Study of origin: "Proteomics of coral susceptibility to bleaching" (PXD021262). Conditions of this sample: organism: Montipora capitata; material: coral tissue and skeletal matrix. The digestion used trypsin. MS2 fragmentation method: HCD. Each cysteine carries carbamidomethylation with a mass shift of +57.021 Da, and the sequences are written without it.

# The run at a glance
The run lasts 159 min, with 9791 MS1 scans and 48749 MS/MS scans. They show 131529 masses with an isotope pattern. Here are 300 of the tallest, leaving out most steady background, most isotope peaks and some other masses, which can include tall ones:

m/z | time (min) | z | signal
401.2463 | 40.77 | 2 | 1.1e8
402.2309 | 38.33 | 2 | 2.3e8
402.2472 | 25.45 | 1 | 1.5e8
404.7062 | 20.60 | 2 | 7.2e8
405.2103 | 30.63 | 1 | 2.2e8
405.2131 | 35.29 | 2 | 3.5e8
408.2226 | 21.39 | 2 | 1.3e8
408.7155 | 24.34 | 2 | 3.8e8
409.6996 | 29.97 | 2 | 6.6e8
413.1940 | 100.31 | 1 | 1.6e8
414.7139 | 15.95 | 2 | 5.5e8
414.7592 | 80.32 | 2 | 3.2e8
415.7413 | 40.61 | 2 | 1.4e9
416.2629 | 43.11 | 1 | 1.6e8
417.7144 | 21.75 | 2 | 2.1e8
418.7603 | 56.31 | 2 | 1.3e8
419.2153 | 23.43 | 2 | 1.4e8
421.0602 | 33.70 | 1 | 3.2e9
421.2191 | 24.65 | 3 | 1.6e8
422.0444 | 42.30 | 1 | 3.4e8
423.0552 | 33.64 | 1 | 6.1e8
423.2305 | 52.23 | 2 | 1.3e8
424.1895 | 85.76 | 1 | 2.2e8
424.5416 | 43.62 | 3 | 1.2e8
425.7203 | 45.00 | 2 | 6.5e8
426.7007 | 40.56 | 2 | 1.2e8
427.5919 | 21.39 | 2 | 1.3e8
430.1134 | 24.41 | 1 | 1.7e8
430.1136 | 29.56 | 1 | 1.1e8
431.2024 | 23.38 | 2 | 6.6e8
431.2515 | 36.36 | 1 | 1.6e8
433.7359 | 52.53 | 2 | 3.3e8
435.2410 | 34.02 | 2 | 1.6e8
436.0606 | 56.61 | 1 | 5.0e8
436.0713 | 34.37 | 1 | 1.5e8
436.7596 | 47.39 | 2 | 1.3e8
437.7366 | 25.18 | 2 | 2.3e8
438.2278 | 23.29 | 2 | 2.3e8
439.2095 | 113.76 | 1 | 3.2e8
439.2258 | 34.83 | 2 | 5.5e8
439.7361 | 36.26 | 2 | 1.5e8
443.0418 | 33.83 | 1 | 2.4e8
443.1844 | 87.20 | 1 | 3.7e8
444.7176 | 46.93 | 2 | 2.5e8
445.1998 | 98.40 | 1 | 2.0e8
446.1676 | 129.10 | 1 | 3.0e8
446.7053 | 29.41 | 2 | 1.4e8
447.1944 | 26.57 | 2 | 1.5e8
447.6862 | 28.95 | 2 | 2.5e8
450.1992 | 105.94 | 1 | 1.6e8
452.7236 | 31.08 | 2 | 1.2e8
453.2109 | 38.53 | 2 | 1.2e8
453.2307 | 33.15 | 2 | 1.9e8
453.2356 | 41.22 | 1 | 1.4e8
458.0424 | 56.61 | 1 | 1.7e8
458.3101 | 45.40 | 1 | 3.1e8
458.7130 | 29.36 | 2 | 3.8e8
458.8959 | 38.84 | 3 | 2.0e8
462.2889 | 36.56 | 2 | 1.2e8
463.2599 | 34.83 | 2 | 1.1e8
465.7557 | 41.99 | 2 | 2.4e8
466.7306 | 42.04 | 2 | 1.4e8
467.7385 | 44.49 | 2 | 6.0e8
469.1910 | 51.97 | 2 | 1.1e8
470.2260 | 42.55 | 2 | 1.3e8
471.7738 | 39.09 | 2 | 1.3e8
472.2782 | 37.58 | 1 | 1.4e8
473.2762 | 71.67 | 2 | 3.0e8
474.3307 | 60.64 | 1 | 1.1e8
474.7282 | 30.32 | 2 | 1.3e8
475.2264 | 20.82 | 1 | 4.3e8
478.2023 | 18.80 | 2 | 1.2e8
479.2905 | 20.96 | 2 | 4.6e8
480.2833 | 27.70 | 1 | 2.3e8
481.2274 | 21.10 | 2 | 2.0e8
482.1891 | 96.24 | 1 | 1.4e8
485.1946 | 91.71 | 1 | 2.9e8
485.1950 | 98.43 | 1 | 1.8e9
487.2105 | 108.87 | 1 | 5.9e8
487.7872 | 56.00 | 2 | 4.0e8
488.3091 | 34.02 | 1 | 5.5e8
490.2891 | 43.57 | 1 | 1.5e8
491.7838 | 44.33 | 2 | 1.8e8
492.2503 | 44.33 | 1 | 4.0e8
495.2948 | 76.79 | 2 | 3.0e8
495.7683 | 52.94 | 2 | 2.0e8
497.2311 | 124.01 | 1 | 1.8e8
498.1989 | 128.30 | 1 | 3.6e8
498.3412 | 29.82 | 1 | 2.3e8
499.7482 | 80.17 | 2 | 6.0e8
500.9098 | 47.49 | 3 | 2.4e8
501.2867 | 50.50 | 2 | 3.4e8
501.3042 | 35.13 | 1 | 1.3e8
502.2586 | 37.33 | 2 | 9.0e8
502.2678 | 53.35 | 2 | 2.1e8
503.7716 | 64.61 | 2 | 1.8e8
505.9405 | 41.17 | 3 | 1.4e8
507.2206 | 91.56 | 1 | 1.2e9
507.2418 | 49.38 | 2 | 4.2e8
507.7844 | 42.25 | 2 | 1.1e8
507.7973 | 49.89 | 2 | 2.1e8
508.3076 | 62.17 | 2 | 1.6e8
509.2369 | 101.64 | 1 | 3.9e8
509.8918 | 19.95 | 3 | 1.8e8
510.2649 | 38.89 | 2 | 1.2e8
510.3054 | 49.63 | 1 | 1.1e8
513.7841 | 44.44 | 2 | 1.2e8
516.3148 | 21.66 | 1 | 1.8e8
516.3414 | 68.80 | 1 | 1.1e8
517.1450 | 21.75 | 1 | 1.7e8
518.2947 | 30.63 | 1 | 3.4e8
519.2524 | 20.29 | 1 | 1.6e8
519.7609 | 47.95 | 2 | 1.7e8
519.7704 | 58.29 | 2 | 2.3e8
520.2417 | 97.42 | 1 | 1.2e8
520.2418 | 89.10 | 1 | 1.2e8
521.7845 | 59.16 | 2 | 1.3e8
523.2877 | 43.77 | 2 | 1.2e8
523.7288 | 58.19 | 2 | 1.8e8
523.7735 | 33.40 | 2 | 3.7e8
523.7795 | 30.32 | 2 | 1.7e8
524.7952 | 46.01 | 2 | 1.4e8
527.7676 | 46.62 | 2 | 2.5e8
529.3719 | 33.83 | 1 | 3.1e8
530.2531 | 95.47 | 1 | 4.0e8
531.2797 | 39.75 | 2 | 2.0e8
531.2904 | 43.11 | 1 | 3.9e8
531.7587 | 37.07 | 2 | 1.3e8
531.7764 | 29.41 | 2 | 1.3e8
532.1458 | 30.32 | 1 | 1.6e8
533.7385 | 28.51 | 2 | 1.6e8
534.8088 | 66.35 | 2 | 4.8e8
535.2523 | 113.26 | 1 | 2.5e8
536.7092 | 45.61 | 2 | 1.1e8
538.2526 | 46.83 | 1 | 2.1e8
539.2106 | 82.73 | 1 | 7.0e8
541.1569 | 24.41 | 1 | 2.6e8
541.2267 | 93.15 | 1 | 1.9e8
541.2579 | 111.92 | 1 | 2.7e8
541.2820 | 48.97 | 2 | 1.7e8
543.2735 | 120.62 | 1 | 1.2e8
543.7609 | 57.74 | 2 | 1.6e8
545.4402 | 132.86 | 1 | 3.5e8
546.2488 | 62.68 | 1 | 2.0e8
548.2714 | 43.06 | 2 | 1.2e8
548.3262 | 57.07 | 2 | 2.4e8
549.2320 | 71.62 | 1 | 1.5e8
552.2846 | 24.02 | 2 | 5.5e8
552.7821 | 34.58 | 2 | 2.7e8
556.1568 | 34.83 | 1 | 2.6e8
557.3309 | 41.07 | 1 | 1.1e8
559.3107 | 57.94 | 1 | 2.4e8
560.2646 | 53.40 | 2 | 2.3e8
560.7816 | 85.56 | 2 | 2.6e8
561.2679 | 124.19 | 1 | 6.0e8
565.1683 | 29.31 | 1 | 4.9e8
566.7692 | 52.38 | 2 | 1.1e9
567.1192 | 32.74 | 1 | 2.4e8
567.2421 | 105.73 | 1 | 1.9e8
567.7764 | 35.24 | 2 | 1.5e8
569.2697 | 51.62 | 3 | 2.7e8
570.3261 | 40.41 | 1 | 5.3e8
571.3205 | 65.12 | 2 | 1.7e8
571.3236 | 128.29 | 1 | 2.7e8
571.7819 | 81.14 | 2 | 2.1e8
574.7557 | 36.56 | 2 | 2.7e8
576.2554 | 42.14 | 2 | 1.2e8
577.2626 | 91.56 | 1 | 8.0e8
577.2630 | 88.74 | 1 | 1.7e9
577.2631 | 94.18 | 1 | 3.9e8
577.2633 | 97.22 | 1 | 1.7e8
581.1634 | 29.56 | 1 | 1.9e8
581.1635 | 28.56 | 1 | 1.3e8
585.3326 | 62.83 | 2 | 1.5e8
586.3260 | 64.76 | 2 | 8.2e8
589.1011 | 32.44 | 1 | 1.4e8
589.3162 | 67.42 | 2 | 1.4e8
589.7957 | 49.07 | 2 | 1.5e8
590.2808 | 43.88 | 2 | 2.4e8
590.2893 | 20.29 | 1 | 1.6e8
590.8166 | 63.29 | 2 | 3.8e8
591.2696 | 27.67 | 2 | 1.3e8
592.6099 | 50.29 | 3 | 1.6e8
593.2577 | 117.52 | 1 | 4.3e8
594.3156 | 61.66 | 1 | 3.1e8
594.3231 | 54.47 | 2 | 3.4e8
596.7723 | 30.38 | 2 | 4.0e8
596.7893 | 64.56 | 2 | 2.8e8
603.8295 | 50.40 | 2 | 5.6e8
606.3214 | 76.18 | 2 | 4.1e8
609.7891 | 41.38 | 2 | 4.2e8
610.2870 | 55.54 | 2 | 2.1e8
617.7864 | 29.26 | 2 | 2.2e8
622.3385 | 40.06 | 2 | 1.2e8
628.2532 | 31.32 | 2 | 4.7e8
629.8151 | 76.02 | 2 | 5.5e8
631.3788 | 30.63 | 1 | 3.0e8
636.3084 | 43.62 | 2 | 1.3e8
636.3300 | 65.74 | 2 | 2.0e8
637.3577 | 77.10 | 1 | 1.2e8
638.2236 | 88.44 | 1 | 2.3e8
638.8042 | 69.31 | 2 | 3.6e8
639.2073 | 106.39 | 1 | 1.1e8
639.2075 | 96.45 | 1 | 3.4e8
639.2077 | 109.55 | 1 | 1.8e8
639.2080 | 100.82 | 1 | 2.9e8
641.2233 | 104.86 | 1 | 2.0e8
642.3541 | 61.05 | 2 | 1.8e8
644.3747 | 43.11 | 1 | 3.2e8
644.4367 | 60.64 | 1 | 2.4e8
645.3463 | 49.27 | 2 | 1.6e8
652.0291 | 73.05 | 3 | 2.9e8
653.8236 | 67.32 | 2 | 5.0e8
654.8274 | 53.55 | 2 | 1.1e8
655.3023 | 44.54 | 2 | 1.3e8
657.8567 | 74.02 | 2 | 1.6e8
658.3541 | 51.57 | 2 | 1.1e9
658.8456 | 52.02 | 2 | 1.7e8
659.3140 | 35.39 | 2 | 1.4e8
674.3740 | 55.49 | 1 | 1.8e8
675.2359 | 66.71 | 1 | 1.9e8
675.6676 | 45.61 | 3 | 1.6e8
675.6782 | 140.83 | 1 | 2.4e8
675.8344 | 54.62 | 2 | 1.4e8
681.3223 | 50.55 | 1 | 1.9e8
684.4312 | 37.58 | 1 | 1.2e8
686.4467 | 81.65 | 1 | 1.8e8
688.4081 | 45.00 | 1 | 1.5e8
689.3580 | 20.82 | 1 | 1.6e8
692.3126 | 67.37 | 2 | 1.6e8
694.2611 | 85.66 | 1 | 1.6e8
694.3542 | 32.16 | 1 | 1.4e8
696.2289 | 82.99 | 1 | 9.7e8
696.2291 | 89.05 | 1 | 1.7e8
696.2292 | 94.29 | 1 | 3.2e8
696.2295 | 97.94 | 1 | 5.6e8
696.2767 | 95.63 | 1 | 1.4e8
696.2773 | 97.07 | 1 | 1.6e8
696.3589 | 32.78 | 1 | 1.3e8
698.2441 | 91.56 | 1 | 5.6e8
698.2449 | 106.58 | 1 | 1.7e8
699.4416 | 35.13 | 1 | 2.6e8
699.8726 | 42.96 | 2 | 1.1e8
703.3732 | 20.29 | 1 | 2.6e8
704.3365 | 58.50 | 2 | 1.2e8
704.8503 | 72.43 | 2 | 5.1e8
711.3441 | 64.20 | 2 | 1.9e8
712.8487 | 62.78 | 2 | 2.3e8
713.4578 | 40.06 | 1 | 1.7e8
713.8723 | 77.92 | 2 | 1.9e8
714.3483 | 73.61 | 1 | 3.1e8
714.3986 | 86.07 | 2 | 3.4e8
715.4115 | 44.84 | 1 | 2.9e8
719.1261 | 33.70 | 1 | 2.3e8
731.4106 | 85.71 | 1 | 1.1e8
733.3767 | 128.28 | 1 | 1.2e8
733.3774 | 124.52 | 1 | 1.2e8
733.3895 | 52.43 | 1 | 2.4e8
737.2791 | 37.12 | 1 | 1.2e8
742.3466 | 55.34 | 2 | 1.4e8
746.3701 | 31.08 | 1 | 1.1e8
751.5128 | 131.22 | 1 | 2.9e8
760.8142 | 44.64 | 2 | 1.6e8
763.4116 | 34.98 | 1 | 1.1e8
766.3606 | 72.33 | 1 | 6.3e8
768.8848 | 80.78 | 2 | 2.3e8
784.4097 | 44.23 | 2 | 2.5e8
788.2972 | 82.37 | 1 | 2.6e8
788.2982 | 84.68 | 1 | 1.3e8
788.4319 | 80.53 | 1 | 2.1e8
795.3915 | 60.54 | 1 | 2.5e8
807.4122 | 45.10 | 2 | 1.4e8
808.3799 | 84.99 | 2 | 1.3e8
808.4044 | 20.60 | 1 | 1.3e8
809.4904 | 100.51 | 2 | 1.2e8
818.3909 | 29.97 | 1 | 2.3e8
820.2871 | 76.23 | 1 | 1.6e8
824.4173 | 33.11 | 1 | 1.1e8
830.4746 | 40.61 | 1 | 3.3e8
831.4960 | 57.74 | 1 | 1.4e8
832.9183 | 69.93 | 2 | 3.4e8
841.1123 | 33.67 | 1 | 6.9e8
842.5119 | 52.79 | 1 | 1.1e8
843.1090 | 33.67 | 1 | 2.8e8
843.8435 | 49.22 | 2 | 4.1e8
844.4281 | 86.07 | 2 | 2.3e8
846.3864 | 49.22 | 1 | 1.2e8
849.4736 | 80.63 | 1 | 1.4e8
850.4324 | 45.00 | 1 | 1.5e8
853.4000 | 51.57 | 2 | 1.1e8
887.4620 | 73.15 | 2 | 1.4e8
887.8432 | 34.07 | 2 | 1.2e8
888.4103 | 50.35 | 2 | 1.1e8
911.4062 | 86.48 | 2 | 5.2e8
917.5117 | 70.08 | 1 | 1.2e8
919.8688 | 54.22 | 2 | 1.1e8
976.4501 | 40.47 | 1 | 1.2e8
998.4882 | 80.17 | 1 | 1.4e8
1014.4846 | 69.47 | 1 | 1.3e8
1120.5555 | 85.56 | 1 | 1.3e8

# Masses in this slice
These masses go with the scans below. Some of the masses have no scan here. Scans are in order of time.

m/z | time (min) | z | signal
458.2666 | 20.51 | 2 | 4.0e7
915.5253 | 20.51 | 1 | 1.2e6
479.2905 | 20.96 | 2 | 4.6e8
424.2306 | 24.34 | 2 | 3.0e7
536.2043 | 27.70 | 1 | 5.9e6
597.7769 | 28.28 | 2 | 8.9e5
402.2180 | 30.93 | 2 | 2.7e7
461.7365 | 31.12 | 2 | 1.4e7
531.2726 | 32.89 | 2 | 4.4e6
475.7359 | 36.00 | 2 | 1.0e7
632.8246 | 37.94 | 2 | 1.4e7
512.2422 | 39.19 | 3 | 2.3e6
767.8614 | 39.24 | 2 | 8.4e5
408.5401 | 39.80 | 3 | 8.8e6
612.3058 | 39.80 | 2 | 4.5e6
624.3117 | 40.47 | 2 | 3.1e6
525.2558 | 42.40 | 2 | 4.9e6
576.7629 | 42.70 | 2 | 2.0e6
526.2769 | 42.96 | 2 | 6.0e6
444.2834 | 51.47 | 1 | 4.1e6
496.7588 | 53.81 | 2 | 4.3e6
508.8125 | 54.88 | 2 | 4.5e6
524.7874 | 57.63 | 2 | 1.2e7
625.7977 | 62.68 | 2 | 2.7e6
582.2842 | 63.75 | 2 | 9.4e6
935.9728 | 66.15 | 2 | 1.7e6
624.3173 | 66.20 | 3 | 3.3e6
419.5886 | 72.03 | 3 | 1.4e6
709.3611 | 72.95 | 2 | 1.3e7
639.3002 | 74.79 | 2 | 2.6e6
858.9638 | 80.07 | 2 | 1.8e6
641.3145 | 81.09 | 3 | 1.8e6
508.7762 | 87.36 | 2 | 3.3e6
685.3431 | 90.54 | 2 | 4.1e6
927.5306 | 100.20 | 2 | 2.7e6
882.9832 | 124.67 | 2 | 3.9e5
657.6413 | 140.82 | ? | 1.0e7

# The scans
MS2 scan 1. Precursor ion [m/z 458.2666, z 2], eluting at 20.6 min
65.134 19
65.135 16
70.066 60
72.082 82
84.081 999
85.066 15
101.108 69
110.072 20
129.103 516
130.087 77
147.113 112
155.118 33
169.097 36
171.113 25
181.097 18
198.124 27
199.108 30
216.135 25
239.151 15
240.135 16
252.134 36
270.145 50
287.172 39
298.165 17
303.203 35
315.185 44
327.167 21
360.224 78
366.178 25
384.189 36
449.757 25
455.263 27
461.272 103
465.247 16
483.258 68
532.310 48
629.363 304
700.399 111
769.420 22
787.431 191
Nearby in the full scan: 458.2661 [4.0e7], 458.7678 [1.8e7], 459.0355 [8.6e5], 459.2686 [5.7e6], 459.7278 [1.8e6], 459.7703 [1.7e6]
What it could be:
- KSAPATGGVK, very high
What each peak is:
147.113 y1 +K
303.203 y3 +GV
360.224 y4 +G
461.272 y5 +T
532.310 y6 +A
629.363 y7 +P
315.185 y7 2+
700.399 y8 +A
787.431 y9 +S
216.135 b2 +KS
287.172 b3 +A
455.263 b5 +PA
769.420 b9
129.103 y1-H2O
130.087 y1-NH3
198.124 b2-H2O
199.108 b2-NH3
270.145 b3-NH3
298.165 b7-H2O 2+
327.167 b8-NH3 2+
101.108 a1
449.757 precursor-NH3 2+
169.097 int AP
240.135 int APA
384.189 int PATGG
483.258 int PATGGV
70.066 imm(P)
72.082 imm(V)
84.081 imm(K-NH3)

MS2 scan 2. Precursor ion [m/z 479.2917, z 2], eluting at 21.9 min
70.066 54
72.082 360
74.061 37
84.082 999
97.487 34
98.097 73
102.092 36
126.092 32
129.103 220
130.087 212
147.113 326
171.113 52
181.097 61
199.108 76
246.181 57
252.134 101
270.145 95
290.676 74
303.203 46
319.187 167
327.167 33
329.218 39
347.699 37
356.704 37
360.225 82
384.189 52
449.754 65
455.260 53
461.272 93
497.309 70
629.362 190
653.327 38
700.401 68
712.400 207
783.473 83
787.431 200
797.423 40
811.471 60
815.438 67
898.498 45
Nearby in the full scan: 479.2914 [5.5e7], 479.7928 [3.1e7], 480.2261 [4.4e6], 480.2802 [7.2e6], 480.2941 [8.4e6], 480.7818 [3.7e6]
Relative to scan 1, this peptide measures about 42.05 Da heavier. Shared peaks include scan 1's y1, y3, y4, y5, y7, y8 and y9. Moved by the same mass: scan 1's b3 to 329.218, b5 to 497.309, b9 to 811.471.
What it could be:
- K[Trimethyl]SAPATGGVK, high
What each peak is:
147.113 y1 +K
246.181 y2 +V
303.203 y3 +G
360.225 y4 +G
461.272 y5 +T
629.362 y7 +PA
700.401 y8 +A
787.431 y9 +S
329.218 b3 +K[Trimethyl]SA
497.309 b5 +PA
712.400 b8 +TGG
356.704 b8 2+
811.471 b9 +V
129.103 y1-H2O
130.087 y1-NH3
290.676 b6-H2O 2+
319.187 b7-H2O 2+
347.699 b8-H2O 2+
783.473 a9
252.134 int PAT-H2O
270.145 int PAT
327.167 int SAPA
384.189 int PATGG
70.066 imm(P)
72.082 imm(V)
74.061 imm(T)
84.082 imm(K-NH3)

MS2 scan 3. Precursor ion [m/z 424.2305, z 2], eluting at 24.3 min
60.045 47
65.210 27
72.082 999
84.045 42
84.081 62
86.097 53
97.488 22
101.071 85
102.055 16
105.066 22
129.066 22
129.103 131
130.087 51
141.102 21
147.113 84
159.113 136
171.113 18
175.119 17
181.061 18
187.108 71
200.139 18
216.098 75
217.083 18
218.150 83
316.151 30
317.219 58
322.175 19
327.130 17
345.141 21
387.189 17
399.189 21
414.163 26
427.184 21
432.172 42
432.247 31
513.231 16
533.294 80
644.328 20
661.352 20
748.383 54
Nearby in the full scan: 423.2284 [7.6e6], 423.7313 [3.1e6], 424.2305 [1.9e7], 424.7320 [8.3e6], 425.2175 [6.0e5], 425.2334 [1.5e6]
What it could be:
- VSQTDVAK, very high
What each peak is:
147.113 y1 +K
218.150 y2 +A
317.219 y3 +V
432.247 y4 +D
533.294 y5 +T
661.352 y6 +Q
748.383 y7 +S
187.108 b2 +VS
129.103 y1-H2O
130.087 y1-NH3
200.139 y2-H2O
644.328 y6-NH3
322.175 y6-H2O 2+
399.189 b4-NH3
513.231 b5-H2O
159.113 a2
171.113 int VA
216.098 int SQ
217.083 int TD
316.151 int TDV
327.130 int QTD-H2O
345.141 int QTD
387.189 int TDVA
432.172 int SQTD
60.045 imm(S)
72.082 imm(V)
84.045 imm(Q-NH3)
84.081 imm(K-NH3)
101.071 imm(Q)

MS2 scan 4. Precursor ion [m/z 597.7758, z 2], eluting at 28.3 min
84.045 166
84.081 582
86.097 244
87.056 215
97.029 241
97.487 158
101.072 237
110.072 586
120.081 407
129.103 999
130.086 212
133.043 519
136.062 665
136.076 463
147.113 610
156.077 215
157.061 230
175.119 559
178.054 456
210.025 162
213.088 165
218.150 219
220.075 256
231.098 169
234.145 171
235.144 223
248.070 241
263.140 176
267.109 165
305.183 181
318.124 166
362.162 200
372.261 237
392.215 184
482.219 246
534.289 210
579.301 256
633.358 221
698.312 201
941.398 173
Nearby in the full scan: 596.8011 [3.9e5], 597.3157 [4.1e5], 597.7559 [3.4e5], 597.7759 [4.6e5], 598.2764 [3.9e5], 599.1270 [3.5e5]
What it could be:
- CSNAEVAASASK, very high
What each peak is:
147.113 y1 +K
234.145 y2 +S
305.183 y3 +A
392.215 y4 +S
534.289 y6 +AA
633.358 y7 +V
248.070 b2 +CS
129.103 y1-H2O
130.086 y1-NH3
133.043 a1
220.075 a2
84.045 imm(E-H2O)
84.081 imm(K-NH3)
87.056 imm(N)

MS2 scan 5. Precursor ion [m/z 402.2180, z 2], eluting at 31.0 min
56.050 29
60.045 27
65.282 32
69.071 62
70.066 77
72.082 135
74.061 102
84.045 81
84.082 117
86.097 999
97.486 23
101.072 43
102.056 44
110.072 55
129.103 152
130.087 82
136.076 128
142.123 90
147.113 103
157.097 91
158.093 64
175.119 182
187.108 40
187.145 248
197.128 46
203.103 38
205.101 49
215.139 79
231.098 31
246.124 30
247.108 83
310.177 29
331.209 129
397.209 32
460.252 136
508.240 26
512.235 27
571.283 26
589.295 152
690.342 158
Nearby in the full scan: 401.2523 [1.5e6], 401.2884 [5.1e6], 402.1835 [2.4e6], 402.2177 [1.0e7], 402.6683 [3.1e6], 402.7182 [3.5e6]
What it could be:
- ITEEGVR, high
What each peak is:
175.119 y1 +R
331.209 y3 +GV
460.252 y4 +E
589.295 y5 +E
690.342 y6 +T
215.139 b2 +IT
158.093 y1-NH3
571.283 y5-H2O
197.128 b2-H2O
512.235 b5-H2O
187.145 a2
129.103 int GV-CO
157.097 int GV
203.103 int TE-CO
231.098 int TE
72.082 imm(V)
74.061 imm(T)
84.045 imm(E-H2O)
86.097 imm(L/I)
102.056 imm(E)

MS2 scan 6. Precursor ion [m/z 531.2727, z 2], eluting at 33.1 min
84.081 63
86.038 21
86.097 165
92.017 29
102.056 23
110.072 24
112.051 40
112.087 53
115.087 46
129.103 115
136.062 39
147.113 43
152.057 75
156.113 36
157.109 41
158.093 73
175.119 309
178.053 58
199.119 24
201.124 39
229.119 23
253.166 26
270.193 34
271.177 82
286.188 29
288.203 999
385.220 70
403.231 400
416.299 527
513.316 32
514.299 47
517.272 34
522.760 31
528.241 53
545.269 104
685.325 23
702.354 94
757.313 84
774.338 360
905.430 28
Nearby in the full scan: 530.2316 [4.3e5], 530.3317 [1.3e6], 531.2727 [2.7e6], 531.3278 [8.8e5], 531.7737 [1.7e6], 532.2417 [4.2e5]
What it could be:
- RSVSDNDIR, very high
What each peak is:
175.119 y1 +R
288.203 y2 +I
403.231 y3 +D
517.272 y4 +N
905.430 y8
545.269 b5
774.338 b7 +ND
157.109 y1-H2O
158.093 y1-NH3
270.193 y2-H2O
271.177 y2-NH3
385.220 y3-H2O
528.241 b5-NH3
757.313 b7-NH3
522.760 precursor-NH3 2+
201.124 int DI-CO
229.119 int DI
86.097 imm(L/I)
112.087 imm(R-NH3)

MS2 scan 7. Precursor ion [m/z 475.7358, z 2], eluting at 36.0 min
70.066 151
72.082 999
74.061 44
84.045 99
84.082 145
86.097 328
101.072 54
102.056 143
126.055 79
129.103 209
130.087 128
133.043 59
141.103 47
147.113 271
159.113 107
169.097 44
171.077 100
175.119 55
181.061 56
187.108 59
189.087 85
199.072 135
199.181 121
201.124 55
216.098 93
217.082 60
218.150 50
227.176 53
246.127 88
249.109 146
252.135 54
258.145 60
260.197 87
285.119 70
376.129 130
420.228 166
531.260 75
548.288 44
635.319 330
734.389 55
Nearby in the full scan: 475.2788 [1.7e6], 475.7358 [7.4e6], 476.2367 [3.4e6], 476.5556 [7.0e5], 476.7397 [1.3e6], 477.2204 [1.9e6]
What it could be:
- ESVSQCIK, very high
What each peak is:
147.113 y1 +K
260.197 y2 +I
420.228 y3 +C
548.288 y4 +Q
635.319 y5 +S
734.389 y6 +V
217.082 b2 +ES
129.103 y1-H2O
130.087 y1-NH3
531.260 y4-NH3
199.072 b2-H2O
102.056 a1
189.087 a2
159.113 int SV-CO
169.097 int SV-H2O
187.108 int SV
216.098 int SQ
376.129 int SQC
72.082 imm(V)
84.045 imm(E-H2O)
84.082 imm(K-NH3)
86.097 imm(L/I)
101.072 imm(Q)
133.043 imm(C(cam))

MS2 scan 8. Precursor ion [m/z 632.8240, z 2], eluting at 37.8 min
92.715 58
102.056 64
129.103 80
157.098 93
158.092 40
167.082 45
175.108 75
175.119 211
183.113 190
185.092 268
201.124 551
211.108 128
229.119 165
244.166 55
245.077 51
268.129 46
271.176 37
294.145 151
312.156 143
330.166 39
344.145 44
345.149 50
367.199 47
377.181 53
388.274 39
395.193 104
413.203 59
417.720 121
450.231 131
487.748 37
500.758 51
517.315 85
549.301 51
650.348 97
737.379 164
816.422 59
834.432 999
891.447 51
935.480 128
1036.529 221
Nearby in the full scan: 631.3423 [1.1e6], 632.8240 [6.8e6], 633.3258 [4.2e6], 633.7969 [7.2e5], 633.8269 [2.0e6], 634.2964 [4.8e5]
What it could be:
- EVTTPSTVSSTR, very high
What each peak is:
175.119 y1 +R
450.231 y4 +SST
549.301 y5 +V
650.348 y6 +T
737.379 y7 +S
834.432 y8 +P
417.720 y8 2+
935.480 y9 +T
1036.529 y10 +T
229.119 b2 +EV
330.166 b3 +T
158.092 y1-NH3
816.422 y8-H2O
211.108 b2-H2O
312.156 b3-H2O
413.203 b4-H2O
102.056 a1
201.124 a2
157.098 int PS-CO
167.082 int PS-H2O
185.092 int PS

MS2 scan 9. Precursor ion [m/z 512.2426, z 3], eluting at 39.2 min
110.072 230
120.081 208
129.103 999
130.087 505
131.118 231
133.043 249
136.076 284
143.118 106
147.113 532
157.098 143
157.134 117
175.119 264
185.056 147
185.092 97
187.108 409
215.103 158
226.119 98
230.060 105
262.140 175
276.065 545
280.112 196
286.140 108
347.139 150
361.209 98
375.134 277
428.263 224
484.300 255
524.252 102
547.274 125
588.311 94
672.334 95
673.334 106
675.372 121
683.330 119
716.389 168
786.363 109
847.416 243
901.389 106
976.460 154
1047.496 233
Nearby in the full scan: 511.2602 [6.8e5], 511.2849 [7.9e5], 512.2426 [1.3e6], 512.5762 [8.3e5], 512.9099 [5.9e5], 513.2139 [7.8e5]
What it could be:
- ICDVAEGDKADVN[Deamidated]K, very high
What each peak is:
147.113 y1 +K
262.140 y2 +N[Deamidated]
361.209 y3 +V
547.274 y5 +AD
675.372 y6 +K
847.416 y8 +GD
976.460 y9 +E
1047.496 y10 +A
524.252 y10 2+
129.103 y1-H2O
130.087 y1-NH3
286.140 int DVA
375.134 int CDV
133.043 imm(C(cam))

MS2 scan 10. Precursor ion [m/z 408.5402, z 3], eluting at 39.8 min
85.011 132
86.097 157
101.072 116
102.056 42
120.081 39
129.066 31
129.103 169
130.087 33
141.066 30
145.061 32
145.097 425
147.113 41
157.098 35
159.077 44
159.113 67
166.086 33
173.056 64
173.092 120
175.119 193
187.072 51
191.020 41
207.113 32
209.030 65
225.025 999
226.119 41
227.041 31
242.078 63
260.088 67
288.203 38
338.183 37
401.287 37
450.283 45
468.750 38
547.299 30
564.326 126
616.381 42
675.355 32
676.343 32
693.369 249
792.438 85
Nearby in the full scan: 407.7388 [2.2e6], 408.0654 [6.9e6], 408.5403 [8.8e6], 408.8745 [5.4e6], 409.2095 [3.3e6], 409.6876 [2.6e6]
What it could be:
- TADGSVENFKR, very high
What each peak is:
175.119 y1 +R
450.283 y3 +FK
564.326 y4 +N
693.369 y5 +E
792.438 y6 +V
468.750 y8 2+ +GS
173.092 b2 +TA
547.299 y4-NH3
675.355 y5-H2O
676.343 y5-NH3
338.183 y5-H2O 2+
145.097 a2
242.078 int DGS-H2O
260.088 int DGS
102.056 imm(E)
120.081 imm(F)

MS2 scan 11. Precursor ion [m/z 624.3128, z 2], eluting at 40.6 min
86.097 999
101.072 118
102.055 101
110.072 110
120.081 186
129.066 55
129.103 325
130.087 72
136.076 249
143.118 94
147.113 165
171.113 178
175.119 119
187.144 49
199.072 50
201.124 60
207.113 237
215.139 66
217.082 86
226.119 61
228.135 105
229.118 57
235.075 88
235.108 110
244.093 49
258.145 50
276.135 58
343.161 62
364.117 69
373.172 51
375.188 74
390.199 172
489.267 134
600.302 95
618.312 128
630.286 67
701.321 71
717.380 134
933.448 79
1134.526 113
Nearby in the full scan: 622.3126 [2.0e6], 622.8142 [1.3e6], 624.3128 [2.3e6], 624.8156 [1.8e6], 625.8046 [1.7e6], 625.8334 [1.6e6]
What it could be:
- IGGSSEVEVNEK, very high
What each peak is:
147.113 y1 +K
390.199 y3 +NE
489.267 y4 +V
618.312 y5 +E
717.380 y6 +V
933.448 y8 +SE
1134.526 y11 +GGS
171.113 b2 +IG
228.135 b3 +G
129.103 y1-H2O
130.087 y1-NH3
258.145 y2-H2O
373.172 y3-NH3
600.302 y5-H2O
143.118 a2
199.072 int SE-H2O
201.124 int EV-CO
217.082 int SE
229.118 int EV
244.093 int NE
343.161 int EVN
86.097 imm(L/I)
102.055 imm(E)

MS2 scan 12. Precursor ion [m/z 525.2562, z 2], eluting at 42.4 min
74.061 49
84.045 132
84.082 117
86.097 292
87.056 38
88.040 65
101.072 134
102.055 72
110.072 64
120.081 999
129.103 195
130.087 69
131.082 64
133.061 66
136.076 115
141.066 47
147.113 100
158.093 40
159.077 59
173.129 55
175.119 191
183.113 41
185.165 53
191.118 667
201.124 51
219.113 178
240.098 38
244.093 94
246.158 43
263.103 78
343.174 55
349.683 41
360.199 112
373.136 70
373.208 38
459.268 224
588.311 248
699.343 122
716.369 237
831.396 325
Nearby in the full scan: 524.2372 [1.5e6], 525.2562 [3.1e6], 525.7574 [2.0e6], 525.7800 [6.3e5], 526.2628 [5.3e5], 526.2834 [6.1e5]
What it could be:
- AFDQEVNAR, very high
What each peak is:
175.119 y1 +R
246.158 y2 +A
360.199 y3 +N
459.268 y4 +V
588.311 y5 +E
716.369 y6 +Q
831.396 y7 +D
219.113 b2 +AF
158.093 y1-NH3
343.174 y3-NH3
699.343 y6-NH3
349.683 y6-H2O 2+
191.118 a2
244.093 int DQ
263.103 int FD
373.136 int DQE
84.045 imm(E-H2O)
87.056 imm(N)
88.040 imm(D)
101.072 imm(Q)
102.055 imm(E)
120.081 imm(F)

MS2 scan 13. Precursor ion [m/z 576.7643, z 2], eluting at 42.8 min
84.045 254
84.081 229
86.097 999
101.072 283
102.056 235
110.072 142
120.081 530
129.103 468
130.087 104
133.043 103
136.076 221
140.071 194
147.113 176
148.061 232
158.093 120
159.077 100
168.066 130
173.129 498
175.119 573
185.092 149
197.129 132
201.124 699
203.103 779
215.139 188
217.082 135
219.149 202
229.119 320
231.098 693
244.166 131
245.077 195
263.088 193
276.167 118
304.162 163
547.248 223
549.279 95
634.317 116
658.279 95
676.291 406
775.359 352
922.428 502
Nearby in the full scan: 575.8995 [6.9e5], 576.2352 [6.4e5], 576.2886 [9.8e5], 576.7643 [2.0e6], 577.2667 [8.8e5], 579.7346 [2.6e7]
What it could be:
- TEFVENEER, very high
What each peak is:
175.119 y1 +R
304.162 y2 +E
547.248 y4 +NE
676.291 y5 +E
775.359 y6 +V
922.428 y7 +F
231.098 b2 +TE
158.093 y1-NH3
658.279 y5-H2O
203.103 a2
84.045 imm(E-H2O)
102.056 imm(E)
120.081 imm(F)

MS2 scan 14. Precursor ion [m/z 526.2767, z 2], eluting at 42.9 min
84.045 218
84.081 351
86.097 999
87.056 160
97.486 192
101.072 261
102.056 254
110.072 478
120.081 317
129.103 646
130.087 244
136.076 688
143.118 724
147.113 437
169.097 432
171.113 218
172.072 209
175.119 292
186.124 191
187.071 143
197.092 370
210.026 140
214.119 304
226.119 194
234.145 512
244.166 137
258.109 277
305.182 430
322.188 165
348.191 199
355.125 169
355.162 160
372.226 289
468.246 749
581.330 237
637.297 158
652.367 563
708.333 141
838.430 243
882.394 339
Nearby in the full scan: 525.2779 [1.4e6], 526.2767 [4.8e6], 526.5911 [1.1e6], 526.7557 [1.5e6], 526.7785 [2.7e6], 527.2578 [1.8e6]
What it could be:
- VNGEAIYASK, very high
What each peak is:
147.113 y1 +K
234.145 y2 +S
305.182 y3 +A
468.246 y4 +Y
581.330 y5 +I
652.367 y6 +A
838.430 y8 +GE
214.119 b2 +VN
129.103 y1-H2O
130.087 y1-NH3
197.092 b2-NH3
186.124 a2
172.072 int NG
187.071 int GE
258.109 int GEA
348.191 int AIY
84.045 imm(E-H2O)
84.081 imm(K-NH3)
86.097 imm(L/I)
87.056 imm(N)
102.056 imm(E)
136.076 imm(Y)

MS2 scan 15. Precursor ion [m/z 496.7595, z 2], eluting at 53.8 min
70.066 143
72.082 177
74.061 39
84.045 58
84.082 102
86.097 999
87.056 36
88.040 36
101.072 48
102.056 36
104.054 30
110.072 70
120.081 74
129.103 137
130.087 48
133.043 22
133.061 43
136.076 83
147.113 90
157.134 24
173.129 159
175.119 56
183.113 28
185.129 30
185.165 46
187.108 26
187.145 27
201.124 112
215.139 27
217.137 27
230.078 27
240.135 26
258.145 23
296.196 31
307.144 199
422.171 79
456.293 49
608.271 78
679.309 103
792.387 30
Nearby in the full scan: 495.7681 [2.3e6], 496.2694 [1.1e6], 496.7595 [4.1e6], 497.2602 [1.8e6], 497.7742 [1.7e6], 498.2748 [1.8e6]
What it could be:
- LSLASVDCK, very high
What each peak is:
147.113 y1 +K
307.144 y2 +C
422.171 y3 +D
608.271 y5 +SV
679.309 y6 +A
792.387 y7 +L
201.124 b2 +LS
129.103 y1-H2O
130.087 y1-NH3
183.113 b2-H2O
296.196 b3-H2O
173.129 a2
157.134 int LA-CO
185.129 int LA
187.108 int SV
240.135 int ASV-H2O
258.145 int ASV
72.082 imm(V)
84.082 imm(K-NH3)
86.097 imm(L/I)
88.040 imm(D)
133.043 imm(C(cam))

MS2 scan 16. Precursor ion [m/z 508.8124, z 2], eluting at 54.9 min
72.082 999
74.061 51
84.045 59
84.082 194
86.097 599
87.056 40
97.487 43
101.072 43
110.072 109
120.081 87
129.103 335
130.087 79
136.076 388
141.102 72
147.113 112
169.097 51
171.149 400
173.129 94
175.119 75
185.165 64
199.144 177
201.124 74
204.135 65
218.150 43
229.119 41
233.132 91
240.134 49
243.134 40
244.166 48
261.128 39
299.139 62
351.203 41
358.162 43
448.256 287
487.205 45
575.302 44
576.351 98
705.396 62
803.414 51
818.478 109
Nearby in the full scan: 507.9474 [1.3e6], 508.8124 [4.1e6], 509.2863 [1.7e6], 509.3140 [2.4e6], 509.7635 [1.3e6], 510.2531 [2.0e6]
What it could be:
- VVIEKPFGK, very high
What each peak is:
147.113 y1 +K
204.135 y2 +G
351.203 y3 +F
448.256 y4 +P
576.351 y5 +K
705.396 y6 +E
818.478 y7 +I
199.144 b2 +VV
129.103 y1-H2O
130.087 y1-NH3
171.149 a2
243.134 int IE
72.082 imm(V)
84.045 imm(E-H2O)
84.082 imm(K-NH3)
86.097 imm(L/I)
120.081 imm(F)

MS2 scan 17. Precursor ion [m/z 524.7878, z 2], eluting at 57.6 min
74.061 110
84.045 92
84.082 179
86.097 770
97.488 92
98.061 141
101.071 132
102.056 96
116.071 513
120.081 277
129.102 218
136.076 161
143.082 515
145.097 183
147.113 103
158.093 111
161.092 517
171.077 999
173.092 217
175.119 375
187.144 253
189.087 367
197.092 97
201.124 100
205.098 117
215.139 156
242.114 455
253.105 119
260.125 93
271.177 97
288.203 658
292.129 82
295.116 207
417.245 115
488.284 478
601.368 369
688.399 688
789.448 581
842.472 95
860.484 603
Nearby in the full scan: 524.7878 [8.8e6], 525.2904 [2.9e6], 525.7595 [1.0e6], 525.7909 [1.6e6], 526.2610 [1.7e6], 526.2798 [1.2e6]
What it could be:
- STATSLAELR, very high
What each peak is:
175.119 y1 +R
288.203 y2 +L
417.245 y3 +E
488.284 y4 +A
601.368 y5 +L
688.399 y6 +S
789.448 y7 +T
860.484 y8 +A
189.087 b2 +ST
260.125 b3 +A
158.093 y1-NH3
271.177 y2-NH3
842.472 y8-H2O
171.077 b2-H2O
242.114 b3-H2O
161.092 a2
145.097 int TA-CO
173.092 int TA
201.124 int SL
74.061 imm(T)
84.045 imm(E-H2O)
86.097 imm(L/I)
102.056 imm(E)

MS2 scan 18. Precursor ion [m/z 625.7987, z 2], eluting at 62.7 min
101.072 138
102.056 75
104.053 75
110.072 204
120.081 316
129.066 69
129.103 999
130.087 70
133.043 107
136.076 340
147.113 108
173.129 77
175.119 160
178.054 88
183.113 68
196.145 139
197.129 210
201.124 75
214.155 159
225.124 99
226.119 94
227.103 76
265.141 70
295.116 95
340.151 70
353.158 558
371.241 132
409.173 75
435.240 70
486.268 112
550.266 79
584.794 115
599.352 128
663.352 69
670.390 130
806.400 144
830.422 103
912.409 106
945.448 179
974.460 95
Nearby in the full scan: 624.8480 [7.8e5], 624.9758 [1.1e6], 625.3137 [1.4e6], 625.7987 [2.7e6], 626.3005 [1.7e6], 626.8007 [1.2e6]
What it could be:
- QLDCALDLM[Oxidation]R, high
What each peak is:
175.119 y1 +R
435.240 y3 +LM[Oxidation]
550.266 y4 +D
663.352 y5 +L
371.241 y3-CH4SO
486.268 y4-CH4SO
599.352 y5-CH4SO
670.390 y6-CH4SO
830.422 y7-CH4SO
945.448 y8-CH4SO
225.124 b2-NH3
340.151 b3-NH3
912.409 b8-NH3
101.072 a1
214.155 a2
104.053 imm(M)
133.043 imm(C(cam))

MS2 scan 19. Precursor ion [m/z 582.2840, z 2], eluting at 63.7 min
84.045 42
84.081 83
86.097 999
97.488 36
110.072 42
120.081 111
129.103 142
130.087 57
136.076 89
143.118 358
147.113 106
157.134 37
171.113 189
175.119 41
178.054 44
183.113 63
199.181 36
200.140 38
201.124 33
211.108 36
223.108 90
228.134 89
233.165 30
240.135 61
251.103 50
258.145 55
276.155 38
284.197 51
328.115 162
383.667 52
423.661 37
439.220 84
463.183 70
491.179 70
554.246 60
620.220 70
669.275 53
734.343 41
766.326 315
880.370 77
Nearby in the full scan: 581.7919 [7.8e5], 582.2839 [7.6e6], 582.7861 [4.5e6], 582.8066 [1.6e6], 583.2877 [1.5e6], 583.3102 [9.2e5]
What it could be:
- GLINPDDYEK, very high
What each peak is:
147.113 y1 +K
276.155 y2 +E
439.220 y3 +Y
554.246 y4 +D
669.275 y5 +D
766.326 y6 +P
383.667 y6 2+
880.370 y7 +N
171.113 b2 +GL
284.197 b3 +I
129.103 y1-H2O
130.087 y1-NH3
258.145 y2-H2O
143.118 a2
200.140 int IN-CO
228.134 int IN
328.115 int PDD
491.179 int PDDY
620.220 int PDDYE
84.045 imm(E-H2O)
84.081 imm(K-NH3)
86.097 imm(L/I)
136.076 imm(Y)

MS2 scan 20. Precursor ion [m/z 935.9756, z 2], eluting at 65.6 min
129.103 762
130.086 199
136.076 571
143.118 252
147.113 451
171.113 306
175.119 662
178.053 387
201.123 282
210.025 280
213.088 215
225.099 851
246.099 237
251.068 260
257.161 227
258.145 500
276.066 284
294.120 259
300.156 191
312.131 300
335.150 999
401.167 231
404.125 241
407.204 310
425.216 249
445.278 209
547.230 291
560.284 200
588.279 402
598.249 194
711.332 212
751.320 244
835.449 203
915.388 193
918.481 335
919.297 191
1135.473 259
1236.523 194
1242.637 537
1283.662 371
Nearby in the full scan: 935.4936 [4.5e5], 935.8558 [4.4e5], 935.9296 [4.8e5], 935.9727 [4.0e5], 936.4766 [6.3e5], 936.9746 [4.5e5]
What it could be:
- HSSIYPNEQELQAVQK, high
What each peak is:
147.113 y1 +K
445.278 y4 +AVQ
1283.662 y11
225.099 b2 +HS
312.131 b3 +S
425.216 b4 +I
588.279 b5 +Y
129.103 y1-H2O
130.086 y1-NH3
257.161 y2-H2O
258.145 y2-NH3
294.120 b3-H2O
407.204 b4-H2O
560.284 a5
598.249 int PNEQE
711.332 int PNEQEL
136.076 imm(Y)

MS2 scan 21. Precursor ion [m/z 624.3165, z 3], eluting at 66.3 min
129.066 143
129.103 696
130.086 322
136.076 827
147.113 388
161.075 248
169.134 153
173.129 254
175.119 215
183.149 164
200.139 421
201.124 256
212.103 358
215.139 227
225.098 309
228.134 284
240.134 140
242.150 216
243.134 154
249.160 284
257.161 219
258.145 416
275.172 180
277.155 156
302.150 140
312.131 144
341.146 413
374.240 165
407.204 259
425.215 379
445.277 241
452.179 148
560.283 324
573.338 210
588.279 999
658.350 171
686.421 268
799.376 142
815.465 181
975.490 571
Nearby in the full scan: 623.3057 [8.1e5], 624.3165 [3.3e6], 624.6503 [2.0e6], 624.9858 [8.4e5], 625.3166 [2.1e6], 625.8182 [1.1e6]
The same neutral mass as scan 20, at another charge. The peaks in common include scan 20's b2, b3, b4, b5, y1 and y4.
What it could be:
- HSSIYPNEQELQAVQK, very high
What each peak is:
147.113 y1 +K
275.172 y2 +Q
374.240 y3 +V
445.277 y4 +A
573.338 y5 +Q
686.421 y6 +L
815.465 y7 +E
225.098 b2 +HS
312.131 b3 +S
425.215 b4 +I
588.279 b5 +Y
799.376 b7 +PN
129.103 y1-H2O
130.086 y1-NH3
257.161 y2-H2O
258.145 y2-NH3
407.204 b4-H2O
560.283 a5
173.129 int SI-CO
200.139 int VQ-CO
201.124 int SI
212.103 int PN
215.139 int EL-CO
228.134 int VQ
242.150 int LQ
243.134 int EL
249.160 int IY-CO
277.155 int IY
341.146 int PNE
136.076 imm(Y)

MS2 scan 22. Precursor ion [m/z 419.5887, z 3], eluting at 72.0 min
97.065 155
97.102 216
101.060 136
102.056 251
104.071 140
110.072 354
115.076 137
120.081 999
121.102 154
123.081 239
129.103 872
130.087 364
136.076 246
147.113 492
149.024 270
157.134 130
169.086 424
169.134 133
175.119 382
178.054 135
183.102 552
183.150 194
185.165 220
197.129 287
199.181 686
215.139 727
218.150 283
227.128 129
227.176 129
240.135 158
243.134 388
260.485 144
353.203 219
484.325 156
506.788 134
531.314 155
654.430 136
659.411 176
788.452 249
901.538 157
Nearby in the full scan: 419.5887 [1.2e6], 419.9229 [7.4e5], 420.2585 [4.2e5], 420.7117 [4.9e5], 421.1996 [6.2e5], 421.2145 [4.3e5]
What it could be:
- LLEIEKEALAK, very high
What each peak is:
147.113 y1 +K
218.150 y2 +A
531.314 y5 +EAL
659.411 y6 +K
788.452 y7 +E
901.538 y8 +I
227.176 b2 +LL
129.103 y1-H2O
130.087 y1-NH3
506.788 y9-H2O 2+
199.181 a2
102.056 imm(E)

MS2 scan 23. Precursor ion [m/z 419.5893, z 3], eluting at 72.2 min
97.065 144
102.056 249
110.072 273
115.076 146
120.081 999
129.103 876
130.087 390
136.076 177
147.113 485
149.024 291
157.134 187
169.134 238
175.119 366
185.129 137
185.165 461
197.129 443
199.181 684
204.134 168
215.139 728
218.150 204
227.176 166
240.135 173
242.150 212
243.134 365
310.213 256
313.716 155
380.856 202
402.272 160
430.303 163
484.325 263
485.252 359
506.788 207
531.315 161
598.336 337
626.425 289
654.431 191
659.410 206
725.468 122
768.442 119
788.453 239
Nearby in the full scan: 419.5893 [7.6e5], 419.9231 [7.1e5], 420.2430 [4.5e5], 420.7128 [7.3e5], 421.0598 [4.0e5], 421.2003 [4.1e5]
The same precursor as scan 22 and at about the same time. The peaks in common include scan 22's b2, y1, y2, y5, y6 and y7.
What it could be:
- LLEIEKEALAK, very high
What each peak is:
147.113 y1 +K
218.150 y2 +A
402.272 y4 +AL
531.315 y5 +E
659.410 y6 +K
788.453 y7 +E
227.176 b2 +LL
129.103 y1-H2O
130.087 y1-NH3
506.788 y9-H2O 2+
199.181 a2
102.056 imm(E)

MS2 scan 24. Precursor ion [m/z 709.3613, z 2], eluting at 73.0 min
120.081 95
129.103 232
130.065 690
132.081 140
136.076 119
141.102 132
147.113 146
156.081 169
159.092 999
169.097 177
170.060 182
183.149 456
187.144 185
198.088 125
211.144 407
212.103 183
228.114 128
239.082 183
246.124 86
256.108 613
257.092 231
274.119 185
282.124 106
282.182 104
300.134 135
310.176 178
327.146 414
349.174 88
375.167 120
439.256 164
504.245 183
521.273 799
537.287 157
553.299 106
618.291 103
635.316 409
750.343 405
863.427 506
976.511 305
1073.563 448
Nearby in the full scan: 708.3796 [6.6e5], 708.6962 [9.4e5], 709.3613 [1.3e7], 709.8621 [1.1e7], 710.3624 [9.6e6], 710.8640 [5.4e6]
What it could be:
- WSAPLIDNP[Oxidation]NFK, low
What each peak is:
147.113 y1 +K
521.273 y4 +P[Oxidation]NF
635.316 y5 +N
750.343 y6 +D
863.427 y7 +I
976.511 y8 +L
1073.563 y9 +P
537.287 y9 2+
274.119 b2 +WS
129.103 y1-H2O
504.245 y4-NH3
618.291 y5-NH3
256.108 b2-H2O
327.146 b3-H2O
246.124 a2
141.102 int AP-CO
169.097 int AP
183.149 int PL-CO
211.144 int PL
282.182 int APL
375.167 int P[Oxidation]NF
439.256 int PLID
553.299 int PLIDN
120.081 imm(F)
159.092 imm(W)

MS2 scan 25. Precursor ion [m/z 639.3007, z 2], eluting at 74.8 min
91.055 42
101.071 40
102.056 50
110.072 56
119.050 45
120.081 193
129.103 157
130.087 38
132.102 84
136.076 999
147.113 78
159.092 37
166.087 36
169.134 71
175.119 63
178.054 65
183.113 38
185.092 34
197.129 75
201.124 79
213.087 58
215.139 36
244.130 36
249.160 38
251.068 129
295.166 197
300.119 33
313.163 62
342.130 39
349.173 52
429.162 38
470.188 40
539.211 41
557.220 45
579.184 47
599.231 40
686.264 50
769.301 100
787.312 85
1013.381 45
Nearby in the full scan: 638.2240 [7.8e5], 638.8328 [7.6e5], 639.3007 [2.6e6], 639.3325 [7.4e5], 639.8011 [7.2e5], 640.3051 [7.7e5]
What it could be:
- SPDEGAETPVYL, very high
What each peak is:
132.102 y1 +L
295.166 y2 +Y
185.092 b2 +SP
300.119 b3 +D
429.162 b4 +E
557.220 b6 +GA
686.264 b7 +E
787.312 b8 +T
539.211 b6-H2O
769.301 b8-H2O
169.134 int PV-CO
197.129 int PV
213.087 int PD
342.130 int PDE
470.188 int PDEGA
599.231 int PDEGAE
102.056 imm(E)
136.076 imm(Y)

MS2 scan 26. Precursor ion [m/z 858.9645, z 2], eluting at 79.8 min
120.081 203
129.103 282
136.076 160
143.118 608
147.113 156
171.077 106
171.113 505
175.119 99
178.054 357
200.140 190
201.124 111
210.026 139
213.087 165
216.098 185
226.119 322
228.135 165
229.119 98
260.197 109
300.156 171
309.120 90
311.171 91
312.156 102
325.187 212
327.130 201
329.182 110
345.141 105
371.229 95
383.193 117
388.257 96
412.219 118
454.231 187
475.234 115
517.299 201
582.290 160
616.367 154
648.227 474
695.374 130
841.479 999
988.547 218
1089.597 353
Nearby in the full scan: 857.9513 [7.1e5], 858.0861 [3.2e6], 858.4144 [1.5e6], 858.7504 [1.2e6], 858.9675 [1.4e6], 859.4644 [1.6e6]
What it could be:
- AVETNITFPQVEQLK, very high
What each peak is:
147.113 y1 +K
260.197 y2 +L
388.257 y3 +Q
517.299 y4 +E
616.367 y5 +V
841.479 y7 +PQ
988.547 y8 +F
1089.597 y9 +T
171.113 b2 +AV
300.156 b3 +E
129.103 y1-H2O
371.229 y3-NH3
383.193 b4-H2O
143.118 a2
200.140 int NI-CO
201.124 int VE-CO
216.098 int TN
226.119 int PQ
228.135 int NI
229.119 int VE
311.171 int TNI-H2O
325.187 int PQV
327.130 int ETN-H2O
329.182 int TNI
345.141 int ETN
454.231 int PQVE
582.290 int PQVEQ
695.374 int PQVEQL
120.081 imm(F)

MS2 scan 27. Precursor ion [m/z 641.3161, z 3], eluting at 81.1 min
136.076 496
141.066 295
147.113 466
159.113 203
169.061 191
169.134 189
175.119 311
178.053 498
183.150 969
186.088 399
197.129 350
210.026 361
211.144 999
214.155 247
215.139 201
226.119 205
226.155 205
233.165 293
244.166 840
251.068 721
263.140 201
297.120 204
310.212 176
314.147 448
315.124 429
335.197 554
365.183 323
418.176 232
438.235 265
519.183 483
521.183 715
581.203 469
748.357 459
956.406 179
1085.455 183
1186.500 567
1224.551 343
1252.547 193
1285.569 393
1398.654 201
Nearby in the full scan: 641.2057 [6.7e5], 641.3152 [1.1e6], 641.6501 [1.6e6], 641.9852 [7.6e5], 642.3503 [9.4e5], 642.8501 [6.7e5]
What it could be: not identified

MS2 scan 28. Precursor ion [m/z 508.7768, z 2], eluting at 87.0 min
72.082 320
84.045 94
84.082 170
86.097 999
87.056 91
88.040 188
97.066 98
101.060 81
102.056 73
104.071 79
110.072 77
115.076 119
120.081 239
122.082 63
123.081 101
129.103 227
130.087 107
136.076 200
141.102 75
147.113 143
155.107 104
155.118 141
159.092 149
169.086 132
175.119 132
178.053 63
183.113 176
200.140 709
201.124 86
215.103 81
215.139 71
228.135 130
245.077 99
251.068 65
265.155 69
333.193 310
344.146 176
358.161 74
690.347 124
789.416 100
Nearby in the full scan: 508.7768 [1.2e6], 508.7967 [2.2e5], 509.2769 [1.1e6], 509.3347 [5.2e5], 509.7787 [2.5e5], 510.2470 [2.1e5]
What it could be:
- NLVDEIWK, very high
What each peak is:
147.113 y1 +K
333.193 y2 +W
690.347 y5 +DEI
789.416 y6 +V
228.135 b2 +NL
129.103 y1-H2O
130.087 y1-NH3
87.056 a1
200.140 a2
215.103 int VD
245.077 int DE
344.146 int VDE
358.161 int DEI
72.082 imm(V)
84.045 imm(E-H2O)
84.082 imm(K-NH3)
86.097 imm(L/I)
88.040 imm(D)
102.056 imm(E)
159.092 imm(W)

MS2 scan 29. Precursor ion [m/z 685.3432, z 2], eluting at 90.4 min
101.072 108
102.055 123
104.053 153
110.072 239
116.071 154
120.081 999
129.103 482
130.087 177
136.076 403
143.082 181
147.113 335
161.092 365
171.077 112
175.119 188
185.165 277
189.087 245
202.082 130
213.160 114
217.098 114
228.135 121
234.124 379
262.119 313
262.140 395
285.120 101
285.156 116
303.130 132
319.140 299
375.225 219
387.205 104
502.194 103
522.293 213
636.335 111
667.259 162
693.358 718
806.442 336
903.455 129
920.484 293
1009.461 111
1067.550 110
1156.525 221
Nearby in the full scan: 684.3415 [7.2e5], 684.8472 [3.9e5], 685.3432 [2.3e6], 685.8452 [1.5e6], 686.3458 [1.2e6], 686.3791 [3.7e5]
What it could be:
- TSNFNLGNFLDK, very high
What each peak is:
147.113 y1 +K
262.140 y2 +D
375.225 y3 +L
522.293 y4 +F
636.335 y5 +N
693.358 y6 +G
806.442 y7 +L
920.484 y8 +N
1067.550 y9 +F
189.087 b2 +TS
303.130 b3 +N
129.103 y1-H2O
130.087 y1-NH3
903.455 y8-NH3
171.077 b2-H2O
285.120 b3-H2O
161.092 a2
202.082 int SN
228.135 int NL
234.124 int NF-CO
262.119 int NF
285.156 int NLG
319.140 int GNF
120.081 imm(F)

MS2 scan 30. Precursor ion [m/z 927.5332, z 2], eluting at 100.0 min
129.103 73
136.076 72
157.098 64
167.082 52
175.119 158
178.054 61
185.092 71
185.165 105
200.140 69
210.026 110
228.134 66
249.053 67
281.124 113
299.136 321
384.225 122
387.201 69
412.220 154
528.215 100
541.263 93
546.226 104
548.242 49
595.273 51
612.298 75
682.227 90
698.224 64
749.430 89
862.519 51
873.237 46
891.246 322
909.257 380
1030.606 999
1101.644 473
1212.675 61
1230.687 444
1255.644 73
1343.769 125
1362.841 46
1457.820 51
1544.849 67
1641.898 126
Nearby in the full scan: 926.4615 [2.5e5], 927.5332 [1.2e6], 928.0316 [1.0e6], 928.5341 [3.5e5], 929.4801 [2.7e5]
What it could be: unidentified

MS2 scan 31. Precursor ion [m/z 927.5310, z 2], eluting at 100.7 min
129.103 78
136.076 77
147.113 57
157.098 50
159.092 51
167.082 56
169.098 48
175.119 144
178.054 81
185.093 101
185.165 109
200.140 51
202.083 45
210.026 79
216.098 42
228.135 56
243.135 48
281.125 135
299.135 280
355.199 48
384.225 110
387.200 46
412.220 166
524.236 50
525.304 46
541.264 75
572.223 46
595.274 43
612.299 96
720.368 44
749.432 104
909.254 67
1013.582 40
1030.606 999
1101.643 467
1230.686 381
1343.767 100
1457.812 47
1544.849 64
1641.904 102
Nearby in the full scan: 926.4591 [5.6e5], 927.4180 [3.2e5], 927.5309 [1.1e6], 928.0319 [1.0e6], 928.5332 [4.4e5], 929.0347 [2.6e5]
What it could be: no peptide assigned

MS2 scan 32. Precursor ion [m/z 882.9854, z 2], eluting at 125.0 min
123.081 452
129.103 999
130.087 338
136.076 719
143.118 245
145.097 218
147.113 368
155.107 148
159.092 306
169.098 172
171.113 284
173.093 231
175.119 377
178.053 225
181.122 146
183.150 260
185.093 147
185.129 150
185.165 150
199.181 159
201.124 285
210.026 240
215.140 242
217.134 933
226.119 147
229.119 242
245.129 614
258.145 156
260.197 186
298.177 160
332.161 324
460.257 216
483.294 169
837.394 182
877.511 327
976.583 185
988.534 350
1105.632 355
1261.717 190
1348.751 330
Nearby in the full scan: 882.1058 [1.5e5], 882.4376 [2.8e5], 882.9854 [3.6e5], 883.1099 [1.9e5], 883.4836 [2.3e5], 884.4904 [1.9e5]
What it could be:
- TAPFSGVEVFNKDLLK, very high
What each peak is:
147.113 y1 +K
260.197 y2 +L
877.511 y7
976.583 y8 +V
1105.632 y9 +E
1261.717 y11 +GV
1348.751 y12 +S
173.093 b2 +TA
129.103 y1-H2O
130.087 y1-NH3
145.097 a2
332.161 int PFS

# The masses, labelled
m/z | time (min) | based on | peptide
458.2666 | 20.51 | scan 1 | KSAPATGGVK
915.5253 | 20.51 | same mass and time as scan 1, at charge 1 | KSAPATGGVK
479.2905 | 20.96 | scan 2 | K[Trimethyl]SAPATGGVK
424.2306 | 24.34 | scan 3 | VSQTDVAK
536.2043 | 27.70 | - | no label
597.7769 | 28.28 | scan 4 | CSNAEVAASASK
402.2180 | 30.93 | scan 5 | ITEEGVR
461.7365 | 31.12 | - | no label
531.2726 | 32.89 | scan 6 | RSVSDNDIR
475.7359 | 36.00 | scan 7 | ESVSQCIK
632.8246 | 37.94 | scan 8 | EVTTPSTVSSTR
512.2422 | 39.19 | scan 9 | ICDVAEGDKADVN[Deamidated]K
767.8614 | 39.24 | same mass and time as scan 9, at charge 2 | ICDVAEGDKADVN[Deamidated]K
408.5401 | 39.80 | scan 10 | TADGSVENFKR
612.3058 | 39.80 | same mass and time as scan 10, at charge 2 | TADGSVENFKR
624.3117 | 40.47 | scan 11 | IGGSSEVEVNEK
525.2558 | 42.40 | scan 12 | AFDQEVNAR
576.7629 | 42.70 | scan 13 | TEFVENEER
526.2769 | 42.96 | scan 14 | VNGEAIYASK
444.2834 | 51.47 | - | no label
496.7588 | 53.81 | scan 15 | LSLASVDCK
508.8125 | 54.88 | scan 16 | VVIEKPFGK
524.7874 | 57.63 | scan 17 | STATSLAELR
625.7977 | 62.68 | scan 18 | QLDCALDLM[Oxidation]R
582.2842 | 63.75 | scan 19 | GLINPDDYEK
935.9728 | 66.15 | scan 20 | HSSIYPNEQELQAVQK
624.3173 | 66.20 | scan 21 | HSSIYPNEQELQAVQK
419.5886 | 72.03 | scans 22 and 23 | LLEIEKEALAK
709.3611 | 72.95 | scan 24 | WSAPLIDNP[Oxidation]NFK (uncertain)
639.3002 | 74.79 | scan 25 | SPDEGAETPVYL
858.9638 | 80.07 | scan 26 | AVETNITFPQVEQLK
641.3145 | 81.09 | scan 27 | no label
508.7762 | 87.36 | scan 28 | NLVDEIWK
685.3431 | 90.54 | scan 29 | TSNFNLGNFLDK
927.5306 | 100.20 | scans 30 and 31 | no label
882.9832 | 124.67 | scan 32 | TAPFSGVEVFNKDLLK
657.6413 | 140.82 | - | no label